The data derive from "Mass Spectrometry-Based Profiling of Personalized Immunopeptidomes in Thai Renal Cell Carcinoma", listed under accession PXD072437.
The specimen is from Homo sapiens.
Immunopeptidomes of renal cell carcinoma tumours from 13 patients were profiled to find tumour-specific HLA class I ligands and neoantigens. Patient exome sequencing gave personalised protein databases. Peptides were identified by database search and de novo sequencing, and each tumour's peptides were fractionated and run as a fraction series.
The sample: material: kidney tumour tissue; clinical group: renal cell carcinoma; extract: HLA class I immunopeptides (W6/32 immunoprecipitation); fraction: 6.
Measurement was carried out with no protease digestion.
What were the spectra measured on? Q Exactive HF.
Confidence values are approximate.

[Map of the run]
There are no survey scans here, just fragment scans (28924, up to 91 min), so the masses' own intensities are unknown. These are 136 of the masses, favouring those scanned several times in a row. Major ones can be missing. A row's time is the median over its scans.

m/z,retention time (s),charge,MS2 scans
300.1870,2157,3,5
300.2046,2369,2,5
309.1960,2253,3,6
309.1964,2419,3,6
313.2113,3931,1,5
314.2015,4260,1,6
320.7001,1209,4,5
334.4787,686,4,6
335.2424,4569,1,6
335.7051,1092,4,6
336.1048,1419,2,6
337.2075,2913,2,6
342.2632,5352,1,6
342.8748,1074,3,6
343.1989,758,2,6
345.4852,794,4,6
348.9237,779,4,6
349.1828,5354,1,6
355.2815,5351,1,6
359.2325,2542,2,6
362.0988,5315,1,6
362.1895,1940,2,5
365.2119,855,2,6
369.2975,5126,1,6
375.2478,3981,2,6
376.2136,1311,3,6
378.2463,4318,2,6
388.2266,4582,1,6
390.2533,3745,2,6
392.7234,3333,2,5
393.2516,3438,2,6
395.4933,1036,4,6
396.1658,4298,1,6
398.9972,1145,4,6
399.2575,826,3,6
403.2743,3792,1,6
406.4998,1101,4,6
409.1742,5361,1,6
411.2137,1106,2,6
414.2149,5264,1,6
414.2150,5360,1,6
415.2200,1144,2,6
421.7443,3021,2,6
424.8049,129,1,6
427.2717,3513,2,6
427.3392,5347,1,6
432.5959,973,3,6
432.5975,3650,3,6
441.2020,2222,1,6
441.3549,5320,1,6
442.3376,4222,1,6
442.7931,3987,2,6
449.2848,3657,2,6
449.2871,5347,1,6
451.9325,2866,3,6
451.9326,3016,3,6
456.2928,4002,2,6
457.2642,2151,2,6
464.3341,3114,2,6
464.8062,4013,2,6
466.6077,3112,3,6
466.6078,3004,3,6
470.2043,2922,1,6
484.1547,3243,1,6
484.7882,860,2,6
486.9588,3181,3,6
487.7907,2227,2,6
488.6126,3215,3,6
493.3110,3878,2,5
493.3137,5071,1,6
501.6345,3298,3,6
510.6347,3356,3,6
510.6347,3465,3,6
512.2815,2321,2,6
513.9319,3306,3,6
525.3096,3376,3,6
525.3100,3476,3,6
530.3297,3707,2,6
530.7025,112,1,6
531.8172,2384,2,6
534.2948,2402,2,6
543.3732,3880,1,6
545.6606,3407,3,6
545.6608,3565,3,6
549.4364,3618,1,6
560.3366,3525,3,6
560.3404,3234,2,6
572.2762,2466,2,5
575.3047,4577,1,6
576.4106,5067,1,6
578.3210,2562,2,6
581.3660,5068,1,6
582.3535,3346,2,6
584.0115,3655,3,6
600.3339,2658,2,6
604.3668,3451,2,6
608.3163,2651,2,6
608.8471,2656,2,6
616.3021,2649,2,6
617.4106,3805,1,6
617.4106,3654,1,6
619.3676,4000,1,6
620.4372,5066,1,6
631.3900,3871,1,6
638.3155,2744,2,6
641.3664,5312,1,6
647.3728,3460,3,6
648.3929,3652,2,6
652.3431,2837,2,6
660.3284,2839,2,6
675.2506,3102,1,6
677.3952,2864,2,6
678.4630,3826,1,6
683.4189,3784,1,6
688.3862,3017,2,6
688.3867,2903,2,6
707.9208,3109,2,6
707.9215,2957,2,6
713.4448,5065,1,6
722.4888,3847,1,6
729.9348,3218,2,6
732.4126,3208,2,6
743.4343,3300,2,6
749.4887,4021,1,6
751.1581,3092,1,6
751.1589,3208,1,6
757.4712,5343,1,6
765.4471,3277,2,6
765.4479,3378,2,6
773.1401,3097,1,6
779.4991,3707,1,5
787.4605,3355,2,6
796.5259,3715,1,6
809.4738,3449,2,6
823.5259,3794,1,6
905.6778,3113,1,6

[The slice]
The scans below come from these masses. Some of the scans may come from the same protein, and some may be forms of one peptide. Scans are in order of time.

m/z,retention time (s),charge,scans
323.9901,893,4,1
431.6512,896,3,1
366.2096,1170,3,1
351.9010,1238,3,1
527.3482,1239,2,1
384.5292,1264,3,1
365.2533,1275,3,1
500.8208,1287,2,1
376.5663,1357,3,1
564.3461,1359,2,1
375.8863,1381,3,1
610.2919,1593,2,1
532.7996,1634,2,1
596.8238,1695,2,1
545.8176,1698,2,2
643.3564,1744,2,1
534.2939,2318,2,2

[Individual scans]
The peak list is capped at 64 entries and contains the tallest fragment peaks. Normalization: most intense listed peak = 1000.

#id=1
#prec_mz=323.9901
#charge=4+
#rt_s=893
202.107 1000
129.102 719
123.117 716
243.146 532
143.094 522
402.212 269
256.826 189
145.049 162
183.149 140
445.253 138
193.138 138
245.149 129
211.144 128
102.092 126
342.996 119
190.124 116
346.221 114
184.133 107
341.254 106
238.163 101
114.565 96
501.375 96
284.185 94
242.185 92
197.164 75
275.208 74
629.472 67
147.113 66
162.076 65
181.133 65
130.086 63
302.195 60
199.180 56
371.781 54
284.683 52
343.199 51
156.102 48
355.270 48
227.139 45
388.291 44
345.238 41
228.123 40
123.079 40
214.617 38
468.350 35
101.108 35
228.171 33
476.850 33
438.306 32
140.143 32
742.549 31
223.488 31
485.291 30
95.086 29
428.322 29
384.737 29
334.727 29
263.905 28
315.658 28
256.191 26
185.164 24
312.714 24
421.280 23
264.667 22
Sequence: KVLPLLKIIKK [highly likely, 90%]
From: RANBP2-like and GRIP domain-containing protein 1 (RGPD1, P0DJD0) (or a close relative)
Marked peaks:
101.108 → a(1)
129.102 → y(1)-H2O
130.086 → y(1)-NH3
147.113 → y(1)
211.144 → b(2)-NH3
228.171 → b(2)
275.208 → y(2)
341.254 → b(3)
371.781 → y(6)++
388.291 → y(3)
421.280 → b(4)-NH3
428.322 → y(7)++
438.306 → b(4)
476.850 → y(8)++
501.375 → y(4)
629.472 → y(5)
742.549 → y(6)

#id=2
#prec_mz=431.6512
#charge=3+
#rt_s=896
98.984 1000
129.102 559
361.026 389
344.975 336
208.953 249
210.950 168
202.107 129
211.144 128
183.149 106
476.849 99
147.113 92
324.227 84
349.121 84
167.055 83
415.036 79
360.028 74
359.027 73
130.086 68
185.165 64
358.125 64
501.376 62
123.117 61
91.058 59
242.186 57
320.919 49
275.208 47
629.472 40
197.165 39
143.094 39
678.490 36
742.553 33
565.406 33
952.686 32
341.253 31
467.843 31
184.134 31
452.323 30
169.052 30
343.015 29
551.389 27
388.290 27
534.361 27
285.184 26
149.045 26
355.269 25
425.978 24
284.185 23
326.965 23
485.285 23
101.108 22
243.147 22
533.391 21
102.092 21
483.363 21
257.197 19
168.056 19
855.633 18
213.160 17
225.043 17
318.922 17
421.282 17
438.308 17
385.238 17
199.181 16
The same neutral mass as scan 1, at another charge and at about the same time. The peaks in common include that scan's b(4), y(1), y(2), y(3), y(4), y(5), y(6) and y(8)++.
Sequence: KVLPLLKIIKK [almost certain, 99%]
From: RANBP2-like and GRIP domain-containing protein 1 (RGPD1, P0DJD0) (or a close relative)
Marked peaks:
101.108 → a(1)
129.102 → y(1)-H2O
130.086 → y(1)-NH3
147.113 → y(1)
211.144 → b(2)-NH3
257.197 → y(2)-H2O
275.208 → y(2)
324.227 → b(3)-NH3
341.253 → b(3)
388.290 → y(3)
421.282 → b(4)-NH3
425.978 → precursor-NH3+++
438.308 → b(4)
476.849 → y(8)++
483.363 → y(4)-H2O
501.376 → y(4)
533.391 → y(9)++
534.361 → b(5)-NH3
551.389 → b(5)
565.406 → b(10)-NH3++
629.472 → y(5)
742.553 → y(6)
855.633 → y(7)
952.686 → y(8)

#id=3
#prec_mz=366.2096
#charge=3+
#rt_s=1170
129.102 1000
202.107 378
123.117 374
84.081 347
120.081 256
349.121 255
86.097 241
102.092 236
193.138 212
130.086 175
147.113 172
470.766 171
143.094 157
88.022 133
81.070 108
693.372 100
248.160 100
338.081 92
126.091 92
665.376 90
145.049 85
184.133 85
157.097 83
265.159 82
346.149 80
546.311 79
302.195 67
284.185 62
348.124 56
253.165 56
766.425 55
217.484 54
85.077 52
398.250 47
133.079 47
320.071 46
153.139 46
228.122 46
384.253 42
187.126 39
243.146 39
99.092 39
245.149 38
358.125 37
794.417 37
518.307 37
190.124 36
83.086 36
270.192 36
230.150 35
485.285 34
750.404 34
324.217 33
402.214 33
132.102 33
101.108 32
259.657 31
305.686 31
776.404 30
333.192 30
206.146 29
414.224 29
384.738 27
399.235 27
Sequence: GVLREFFTK [almost certain, 99%]
From: Phenylalanine--tRNA ligase alpha subunit (FARSA, Q9Y285)
Marked peaks:
84.081 → K-NH3 immonium
86.097 → L/I immonium
101.108 → K immonium
120.081 → F immonium
129.102 → a(2)
130.086 → y(1)-NH3
147.113 → y(1)
157.097 → b(2)
230.150 → y(2)-H2O
248.160 → y(2)
399.235 → internal LRE
414.224 → y(6)++
470.766 → y(7)++

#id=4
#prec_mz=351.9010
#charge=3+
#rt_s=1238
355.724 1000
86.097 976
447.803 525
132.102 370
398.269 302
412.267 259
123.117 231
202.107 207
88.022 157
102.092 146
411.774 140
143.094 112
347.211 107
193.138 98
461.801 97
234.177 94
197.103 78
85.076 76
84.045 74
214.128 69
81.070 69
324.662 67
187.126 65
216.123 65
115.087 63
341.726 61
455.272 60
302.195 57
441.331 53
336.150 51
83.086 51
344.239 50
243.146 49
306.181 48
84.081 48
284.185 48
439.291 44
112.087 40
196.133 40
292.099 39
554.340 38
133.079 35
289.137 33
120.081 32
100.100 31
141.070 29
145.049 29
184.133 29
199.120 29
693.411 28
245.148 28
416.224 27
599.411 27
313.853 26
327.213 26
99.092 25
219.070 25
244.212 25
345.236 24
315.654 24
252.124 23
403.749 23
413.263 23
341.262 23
Sequence: GRLQVRLVL [almost certain, 99%]
From: Chondroitin sulfate proteoglycan 4 (CSPG4, Q6UVK1)
Marked peaks:
84.045 → Q-NH3 immonium
86.097 → L/I immonium
112.087 → R-NH3 immonium
132.102 → y(1)
197.103 → b(2)-NH3
214.128 → b(2)
327.213 → b(3)
347.211 → b(6)-NH3++
355.724 → b(6)++
403.749 → b(7)-NH3++
412.267 → b(7)++
455.272 → b(4)
461.801 → b(8)++
554.340 → b(5)
693.411 → b(6)-NH3

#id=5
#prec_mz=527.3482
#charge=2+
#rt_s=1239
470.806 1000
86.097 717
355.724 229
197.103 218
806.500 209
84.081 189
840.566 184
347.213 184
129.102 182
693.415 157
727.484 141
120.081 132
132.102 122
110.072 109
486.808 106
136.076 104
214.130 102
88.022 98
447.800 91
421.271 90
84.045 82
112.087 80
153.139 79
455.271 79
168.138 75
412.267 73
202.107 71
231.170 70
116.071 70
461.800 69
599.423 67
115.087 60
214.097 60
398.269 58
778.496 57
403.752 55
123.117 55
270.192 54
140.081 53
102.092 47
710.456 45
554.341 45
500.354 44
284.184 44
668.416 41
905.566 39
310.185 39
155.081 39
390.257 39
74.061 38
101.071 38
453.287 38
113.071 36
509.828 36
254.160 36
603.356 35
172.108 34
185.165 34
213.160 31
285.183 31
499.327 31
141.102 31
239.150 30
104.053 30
Same neutral mass as scan 4, at another charge and at about the same time. Shared peaks include that scan's b(2), b(4), b(5), b(6)++, b(7)++, b(8)++ and y(1).
Sequence: GRLQVRLVL [almost certain, 99%]
From: Chondroitin sulfate proteoglycan 4 (CSPG4, Q6UVK1)
Marked peaks:
84.045 → Q-NH3 immonium
86.097 → L/I immonium
101.071 → Q immonium
112.087 → R-NH3 immonium
132.102 → y(1)
197.103 → b(2)-NH3
213.160 → y(2)-H2O
214.130 → b(2)
231.170 → y(2)
270.192 → internal RL
310.185 → b(3)-NH3
347.213 → b(6)-NH3++
355.724 → b(6)++
403.752 → b(7)-NH3++
412.267 → b(7)++
453.287 → b(8)-NH3++
455.271 → b(4)
461.800 → b(8)++
500.354 → y(4)
554.341 → b(5)
599.423 → y(5)
693.415 → b(6)-NH3
727.484 → y(6)
806.500 → b(7)-NH3
840.566 → y(7)
905.566 → b(8)-NH3

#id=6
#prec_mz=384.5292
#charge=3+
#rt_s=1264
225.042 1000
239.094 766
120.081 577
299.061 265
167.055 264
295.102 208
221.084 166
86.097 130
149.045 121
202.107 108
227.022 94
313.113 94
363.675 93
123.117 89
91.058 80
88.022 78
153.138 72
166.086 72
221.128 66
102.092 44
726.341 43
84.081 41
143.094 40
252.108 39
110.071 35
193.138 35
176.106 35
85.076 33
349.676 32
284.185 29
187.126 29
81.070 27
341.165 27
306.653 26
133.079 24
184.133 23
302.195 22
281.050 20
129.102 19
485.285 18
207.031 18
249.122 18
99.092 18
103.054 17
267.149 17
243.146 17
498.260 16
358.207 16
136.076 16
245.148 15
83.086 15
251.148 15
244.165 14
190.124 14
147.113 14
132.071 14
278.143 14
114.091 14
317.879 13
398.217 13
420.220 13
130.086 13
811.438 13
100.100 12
Sequence: GRFHGGNLFF [almost certain, 98%]
From: FAD-linked sulfhydryl oxidase ALR (GFER, P55789)
Marked peaks:
86.097 → L/I immonium
110.071 → H immonium
120.081 → F immonium
166.086 → y(1)
278.143 → b(5)++
306.653 → b(6)++
363.675 → b(7)++
420.220 → b(8)++
498.260 → b(4)
726.341 → b(7)

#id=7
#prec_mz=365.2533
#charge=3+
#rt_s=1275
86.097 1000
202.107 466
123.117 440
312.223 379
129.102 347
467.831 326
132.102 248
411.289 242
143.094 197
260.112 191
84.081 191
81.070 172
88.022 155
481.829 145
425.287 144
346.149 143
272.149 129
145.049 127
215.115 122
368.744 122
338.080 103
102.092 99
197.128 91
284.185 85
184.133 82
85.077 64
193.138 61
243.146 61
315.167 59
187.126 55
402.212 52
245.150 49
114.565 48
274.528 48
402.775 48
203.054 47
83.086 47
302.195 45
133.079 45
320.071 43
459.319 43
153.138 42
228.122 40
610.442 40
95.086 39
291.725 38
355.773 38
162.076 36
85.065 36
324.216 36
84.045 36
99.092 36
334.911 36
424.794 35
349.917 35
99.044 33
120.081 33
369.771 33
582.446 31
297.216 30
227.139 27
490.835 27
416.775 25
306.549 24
Sequence: [Gln->pyro-Glu]-QIKKVRLLI [more likely than not, 70%]
From: Serine--tRNA ligase, cytoplasmic (SARS1, P49591), if the peptide is right
Marked peaks:
84.045 → a(1)
84.081 → K-NH3 immonium
86.097 → L/I immonium
132.102 → y(1)
197.128 → a(2)
368.744 → b(6)++
416.775 → b(7)-NH3++
425.287 → b(7)++
481.829 → b(8)++

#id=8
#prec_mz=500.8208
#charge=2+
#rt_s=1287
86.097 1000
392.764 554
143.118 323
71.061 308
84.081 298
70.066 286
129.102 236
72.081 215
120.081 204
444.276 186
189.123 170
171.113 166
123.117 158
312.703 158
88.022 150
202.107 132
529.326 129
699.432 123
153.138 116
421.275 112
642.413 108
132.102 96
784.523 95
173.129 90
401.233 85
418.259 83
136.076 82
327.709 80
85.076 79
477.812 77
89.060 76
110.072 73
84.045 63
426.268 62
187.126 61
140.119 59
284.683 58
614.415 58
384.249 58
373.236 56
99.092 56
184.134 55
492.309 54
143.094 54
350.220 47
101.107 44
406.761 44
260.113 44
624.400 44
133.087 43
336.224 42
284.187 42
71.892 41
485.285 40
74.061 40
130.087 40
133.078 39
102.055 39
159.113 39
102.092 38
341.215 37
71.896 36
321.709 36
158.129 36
Sequence: RMIKLGLGI [almost certain, 99%]
From: Heat shock protein HSP 90-alpha (HSP90AA1, P07900) (or a close relative)
Marked peaks:
84.081 → K-NH3 immonium
86.097 → L/I immonium
101.107 → K immonium
132.102 → y(1)
171.113 → y(2)-H2O
189.123 → y(2)
312.703 → b(5)-H2O++
321.709 → b(5)++
341.215 → b(6)-H2O++
350.220 → b(6)++
373.236 → a(3)
401.233 → b(3)
406.761 → b(7)++
426.268 → b(8)-H2O++
492.309 → precursor-NH3++
529.326 → b(4)
614.415 → a(5)
624.400 → b(5)-H2O
642.413 → b(5)
699.432 → b(6)

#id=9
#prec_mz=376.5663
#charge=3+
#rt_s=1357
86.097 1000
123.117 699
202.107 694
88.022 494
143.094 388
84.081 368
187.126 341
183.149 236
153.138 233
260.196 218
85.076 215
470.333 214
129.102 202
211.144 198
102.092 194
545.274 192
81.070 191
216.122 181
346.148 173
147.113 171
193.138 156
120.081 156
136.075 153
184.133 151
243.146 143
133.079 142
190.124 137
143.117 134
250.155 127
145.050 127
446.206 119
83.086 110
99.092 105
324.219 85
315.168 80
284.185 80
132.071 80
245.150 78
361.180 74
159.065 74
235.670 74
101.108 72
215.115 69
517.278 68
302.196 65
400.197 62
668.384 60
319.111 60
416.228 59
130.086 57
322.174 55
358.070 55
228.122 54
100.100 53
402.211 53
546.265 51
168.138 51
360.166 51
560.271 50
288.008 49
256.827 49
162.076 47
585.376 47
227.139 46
Sequence: KAMDVLPILK [almost certain, 99%]
From: Triple functional domain protein (TRIO, O75962)
Marked peaks:
84.081 → K-NH3 immonium
86.097 → L/I immonium
101.108 → a(1)
129.102 → y(1)-H2O
130.086 → y(1)-NH3
147.113 → y(1)
235.670 → y(4)++
260.196 → y(2)
446.206 → b(4)
470.333 → y(4)
517.278 → a(5)
545.274 → b(5)

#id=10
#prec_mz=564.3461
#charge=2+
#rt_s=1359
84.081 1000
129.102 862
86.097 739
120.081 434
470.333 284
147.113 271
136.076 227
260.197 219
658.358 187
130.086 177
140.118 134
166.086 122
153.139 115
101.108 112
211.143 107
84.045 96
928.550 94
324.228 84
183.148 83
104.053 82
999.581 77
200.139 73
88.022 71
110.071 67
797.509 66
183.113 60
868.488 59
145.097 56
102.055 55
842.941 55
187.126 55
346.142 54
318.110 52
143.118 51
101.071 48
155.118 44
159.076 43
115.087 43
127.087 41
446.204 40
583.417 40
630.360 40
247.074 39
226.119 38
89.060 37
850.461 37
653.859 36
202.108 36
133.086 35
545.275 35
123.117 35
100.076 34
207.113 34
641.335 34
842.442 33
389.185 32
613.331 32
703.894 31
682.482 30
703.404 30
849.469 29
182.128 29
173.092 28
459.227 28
Same neutral mass as scan 9, in a different charge state and at about the same time. Shared peaks include that scan's b(4), b(5), y(1), y(2) and y(4).
Sequence: KAMDVLPILK [almost certain, 99%]
From: Triple functional domain protein (TRIO, O75962)
Marked peaks:
84.081 → K-NH3 immonium
86.097 → L/I immonium
101.108 → a(1)
104.053 → M immonium
129.102 → y(1)-H2O
130.086 → y(1)-NH3
147.113 → y(1)
182.128 → b(2)-H2O
183.113 → b(2)-NH3
200.139 → b(2)
260.197 → y(2)
318.110 → internal AMD
324.228 → internal LPI
346.142 → internal MDV
446.204 → b(4)
459.227 → internal MDVL
470.333 → y(4)
545.275 → b(5)
583.417 → y(5)
630.360 → a(6)
641.335 → b(6)-NH3
658.358 → b(6)
682.482 → y(6)
797.509 → y(7)
868.488 → b(8)
928.550 → y(8)
999.581 → y(9)

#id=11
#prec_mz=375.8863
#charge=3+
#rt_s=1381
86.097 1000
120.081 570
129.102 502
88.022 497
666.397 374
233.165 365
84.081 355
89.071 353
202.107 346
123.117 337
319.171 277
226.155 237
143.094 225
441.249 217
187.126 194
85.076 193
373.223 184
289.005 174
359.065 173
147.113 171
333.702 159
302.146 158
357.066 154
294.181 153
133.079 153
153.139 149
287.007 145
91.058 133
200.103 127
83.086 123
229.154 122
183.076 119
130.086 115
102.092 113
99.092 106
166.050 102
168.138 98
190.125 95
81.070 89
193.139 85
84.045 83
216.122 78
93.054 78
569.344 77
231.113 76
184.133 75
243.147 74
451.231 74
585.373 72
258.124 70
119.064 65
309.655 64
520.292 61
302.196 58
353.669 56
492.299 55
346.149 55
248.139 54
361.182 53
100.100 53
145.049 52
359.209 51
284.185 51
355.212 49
Sequence: AQFIPKFFK [almost certain, 99%]
From: Apoptosis inhibitor 5 (API5, Q9BZZ5)
Marked peaks:
84.045 → Q-NH3 immonium
84.081 → K-NH3 immonium
86.097 → L/I immonium
120.081 → F immonium
129.102 → y(1)-H2O
130.086 → y(1)-NH3
147.113 → y(1)
183.076 → b(2)-NH3
200.103 → b(2)
294.181 → y(2)
333.702 → y(5)++
373.223 → internal PKF
441.249 → y(3)
520.292 → internal PKFF
569.344 → y(4)
666.397 → y(5)

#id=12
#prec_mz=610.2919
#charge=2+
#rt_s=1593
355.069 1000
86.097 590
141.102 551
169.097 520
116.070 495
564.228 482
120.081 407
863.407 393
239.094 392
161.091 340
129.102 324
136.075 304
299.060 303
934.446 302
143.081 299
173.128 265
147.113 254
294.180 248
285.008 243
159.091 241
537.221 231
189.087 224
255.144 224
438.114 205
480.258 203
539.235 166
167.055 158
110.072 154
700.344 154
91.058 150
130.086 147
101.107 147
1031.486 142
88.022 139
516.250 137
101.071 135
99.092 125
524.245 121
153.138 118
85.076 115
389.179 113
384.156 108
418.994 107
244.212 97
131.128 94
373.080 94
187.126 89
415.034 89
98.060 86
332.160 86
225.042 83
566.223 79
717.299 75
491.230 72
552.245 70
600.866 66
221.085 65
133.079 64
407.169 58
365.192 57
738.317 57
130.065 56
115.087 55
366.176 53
Sequence: STPAYGYWFK [almost certain, 99%]
From: Sialic acid-binding Ig-like lectin 10 (SIGLEC10, Q96LC7)
Marked peaks:
101.107 → K immonium
120.081 → F immonium
129.102 → y(1)-H2O
130.086 → y(1)-NH3
136.075 → Y immonium
147.113 → y(1)
159.091 → W immonium
161.091 → a(2)
189.087 → b(2)
294.180 → y(2)
332.160 → internal PAY
384.156 → internal YGY
389.179 → internal PAYG
407.169 → internal GYW
480.258 → y(3)
516.250 → y(8)++
552.245 → internal PAYGY
700.344 → y(5)
863.407 → y(6)
934.446 → y(7)
1031.486 → y(8)

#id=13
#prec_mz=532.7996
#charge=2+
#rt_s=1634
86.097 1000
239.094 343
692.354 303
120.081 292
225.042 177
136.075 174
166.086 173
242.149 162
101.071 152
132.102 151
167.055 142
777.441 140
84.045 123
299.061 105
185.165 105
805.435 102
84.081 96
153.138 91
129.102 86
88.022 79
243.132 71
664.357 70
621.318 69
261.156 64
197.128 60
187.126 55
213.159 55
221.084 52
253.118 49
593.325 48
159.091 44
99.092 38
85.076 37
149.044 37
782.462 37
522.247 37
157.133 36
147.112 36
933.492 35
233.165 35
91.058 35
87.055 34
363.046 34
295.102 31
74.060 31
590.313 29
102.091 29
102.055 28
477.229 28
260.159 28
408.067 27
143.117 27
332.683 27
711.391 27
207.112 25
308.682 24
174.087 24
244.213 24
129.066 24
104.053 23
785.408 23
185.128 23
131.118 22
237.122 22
Sequence: ARYMVALQI [highly likely, 90%]
From: Transcription elongation factor SPT6 (SUPT6H, Q7KZ85)
Marked peaks:
84.045 → Q-NH3 immonium
86.097 → L/I immonium
101.071 → Q immonium
104.053 → M immonium
132.102 → y(1)
136.075 → Y immonium
242.149 → y(2)-H2O
243.132 → y(2)-NH3
260.159 → y(2)
522.247 → b(4)
593.325 → a(5)
621.318 → b(5)
664.357 → a(6)
692.354 → b(6)
777.441 → a(7)
805.435 → b(7)
933.492 → b(8)

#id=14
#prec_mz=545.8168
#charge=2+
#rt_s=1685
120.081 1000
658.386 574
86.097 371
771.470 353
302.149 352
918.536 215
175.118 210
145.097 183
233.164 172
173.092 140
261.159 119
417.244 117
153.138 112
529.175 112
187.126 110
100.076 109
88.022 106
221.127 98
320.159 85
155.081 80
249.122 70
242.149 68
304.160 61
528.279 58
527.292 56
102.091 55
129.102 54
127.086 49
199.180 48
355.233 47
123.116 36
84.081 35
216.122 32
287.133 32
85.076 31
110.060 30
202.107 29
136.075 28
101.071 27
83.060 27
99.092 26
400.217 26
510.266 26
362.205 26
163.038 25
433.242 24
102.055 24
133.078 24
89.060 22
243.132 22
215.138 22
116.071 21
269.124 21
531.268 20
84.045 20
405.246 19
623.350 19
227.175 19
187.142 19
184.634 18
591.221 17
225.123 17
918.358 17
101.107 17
Sequence: ATFLIQLER [almost certain, 99%]
From: Multidrug resistance-associated protein 1 (ABCC1, P33527)
Marked peaks:
84.045 → E-H2O immonium
86.097 → L/I immonium
101.071 → Q immonium
102.055 → E immonium
120.081 → F immonium
145.097 → a(2)
155.081 → b(2)-H2O
173.092 → b(2)
175.118 → y(1)
199.180 → internal LI-CO
215.138 → internal LE-CO
221.127 → internal TF-CO
225.123 → internal LE-H2O
227.175 → internal LI
233.164 → internal FL-CO
242.149 → internal IQ
243.132 → internal LE
249.122 → internal TF
261.159 → internal FL
287.133 → y(2)-NH3
302.149 → b(3)-H2O
304.160 → y(2)
320.159 → b(3)
355.233 → internal LIQ
362.205 → internal TFL
400.217 → y(3)-NH3
405.246 → a(4)
417.244 → y(3)
433.242 → b(4)
527.292 → y(4)-H2O
528.279 → y(4)-NH3
658.386 → y(5)
771.470 → y(6)
918.536 → y(7)

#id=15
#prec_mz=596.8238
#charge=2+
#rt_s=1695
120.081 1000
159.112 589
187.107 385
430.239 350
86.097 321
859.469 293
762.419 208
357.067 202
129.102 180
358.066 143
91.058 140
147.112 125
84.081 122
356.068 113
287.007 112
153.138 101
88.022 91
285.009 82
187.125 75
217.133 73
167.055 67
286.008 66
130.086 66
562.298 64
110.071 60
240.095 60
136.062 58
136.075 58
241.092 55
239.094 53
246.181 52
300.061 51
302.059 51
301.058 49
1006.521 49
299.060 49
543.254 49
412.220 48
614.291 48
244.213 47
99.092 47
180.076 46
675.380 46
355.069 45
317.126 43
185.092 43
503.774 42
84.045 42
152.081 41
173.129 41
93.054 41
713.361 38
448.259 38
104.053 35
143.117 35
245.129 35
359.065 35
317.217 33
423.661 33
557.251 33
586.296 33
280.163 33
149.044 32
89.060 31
Sequence: SVFPSLNMAVK [almost certain, 99%]
From: Bridging integrator 3 (BIN3, Q9NQY0)
Marked peaks:
84.081 → K-NH3 immonium
86.097 → L/I immonium
104.053 → M immonium
120.081 → F immonium
129.102 → y(1)-H2O
130.086 → y(1)-NH3
147.112 → y(1)
159.112 → a(2)
185.092 → internal PS
187.107 → b(2)
217.133 → internal FP-CO
245.129 → internal FP
246.181 → y(2)
317.126 → internal NMA
317.217 → y(3)
412.220 → internal PSLN
430.239 → y(8)++
448.259 → y(4)
503.774 → y(9)++
562.298 → y(5)
614.291 → internal PSLNMA
675.380 → y(6)
762.419 → y(7)
859.469 → y(8)

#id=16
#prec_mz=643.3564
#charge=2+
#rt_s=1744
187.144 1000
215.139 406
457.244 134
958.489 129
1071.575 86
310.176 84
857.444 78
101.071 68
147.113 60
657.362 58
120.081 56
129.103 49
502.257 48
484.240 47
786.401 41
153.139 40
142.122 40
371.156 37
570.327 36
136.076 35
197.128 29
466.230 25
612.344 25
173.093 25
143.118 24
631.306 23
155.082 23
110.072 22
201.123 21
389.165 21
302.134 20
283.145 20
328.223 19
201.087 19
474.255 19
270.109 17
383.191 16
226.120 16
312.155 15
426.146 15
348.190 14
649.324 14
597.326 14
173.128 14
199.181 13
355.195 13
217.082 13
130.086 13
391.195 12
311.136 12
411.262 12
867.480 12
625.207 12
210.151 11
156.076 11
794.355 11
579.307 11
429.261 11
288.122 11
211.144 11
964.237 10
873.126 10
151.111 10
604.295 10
Sequence: TIITAESIFYK [almost certain, 99%]
From: GATA zinc finger domain-containing protein 1 (GATAD1, Q8WUU5)
Marked peaks:
120.081 → F immonium
129.103 → y(1)-H2O
130.086 → y(1)-NH3
136.076 → Y immonium
147.113 → y(1)
155.082 → internal TA-H2O
173.093 → internal TA
173.128 → internal SI-CO
187.144 → a(2)
197.128 → b(2)-H2O
201.087 → internal AE
201.123 → internal SI
215.139 → b(2)
217.082 → internal ES
302.134 → internal TAE
310.176 → y(2)
328.223 → b(3)
348.190 → internal SIF
389.165 → internal TAES
411.262 → b(4)-H2O
457.244 → y(3)
570.327 → y(4)
657.362 → y(5)
786.401 → y(6)
857.444 → y(7)
958.489 → y(8)
1071.575 → y(9)

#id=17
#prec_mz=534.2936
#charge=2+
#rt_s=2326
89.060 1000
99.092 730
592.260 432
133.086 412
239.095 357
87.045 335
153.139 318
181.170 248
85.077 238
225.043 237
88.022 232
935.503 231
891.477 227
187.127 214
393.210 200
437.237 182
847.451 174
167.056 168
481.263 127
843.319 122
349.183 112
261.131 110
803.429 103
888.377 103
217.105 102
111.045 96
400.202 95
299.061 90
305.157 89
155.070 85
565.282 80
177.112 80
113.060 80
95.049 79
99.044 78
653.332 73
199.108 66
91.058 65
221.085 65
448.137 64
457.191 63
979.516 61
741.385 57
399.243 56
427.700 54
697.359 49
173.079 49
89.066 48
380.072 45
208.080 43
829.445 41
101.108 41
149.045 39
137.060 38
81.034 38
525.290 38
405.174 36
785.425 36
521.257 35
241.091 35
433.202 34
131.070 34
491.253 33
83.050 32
Sequence: unassigned

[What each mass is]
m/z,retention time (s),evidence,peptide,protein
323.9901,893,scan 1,KVLPLLKIIKK,RGPD1 (or a close relative)
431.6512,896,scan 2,KVLPLLKIIKK,RGPD1 (or a close relative)
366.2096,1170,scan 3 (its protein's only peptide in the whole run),GVLREFFTK,FARSA (rests on one peptide)
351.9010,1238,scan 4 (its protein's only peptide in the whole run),GRLQVRLVL,CSPG4 (rests on one peptide)
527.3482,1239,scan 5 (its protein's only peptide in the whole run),GRLQVRLVL,CSPG4 (rests on one peptide)
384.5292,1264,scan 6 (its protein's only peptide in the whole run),GRFHGGNLFF,GFER (rests on one peptide)
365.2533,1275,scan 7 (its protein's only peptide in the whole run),[Gln->pyro-Glu]-QIKKVRLLI (uncertain),"SARS1, if the peptide is right (rests on one peptide)"
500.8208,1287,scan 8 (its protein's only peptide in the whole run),RMIKLGLGI,HSP90AA1 (or a close relative) (rests on one peptide)
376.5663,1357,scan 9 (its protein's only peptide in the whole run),KAMDVLPILK,TRIO (rests on one peptide)
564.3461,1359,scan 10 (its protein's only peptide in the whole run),KAMDVLPILK,TRIO (rests on one peptide)
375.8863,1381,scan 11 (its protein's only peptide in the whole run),AQFIPKFFK,API5 (rests on one peptide)
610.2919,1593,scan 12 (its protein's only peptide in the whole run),STPAYGYWFK,SIGLEC10 (rests on one peptide)
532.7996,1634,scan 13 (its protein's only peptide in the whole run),ARYMVALQI,SUPT6H (rests on one peptide)
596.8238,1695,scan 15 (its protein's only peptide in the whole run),SVFPSLNMAVK,BIN3 (rests on one peptide)
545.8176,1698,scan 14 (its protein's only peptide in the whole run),ATFLIQLER,ABCC1 (rests on one peptide)
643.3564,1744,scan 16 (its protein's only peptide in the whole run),TIITAESIFYK,GATAD1 (rests on one peptide)
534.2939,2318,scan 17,not assigned,-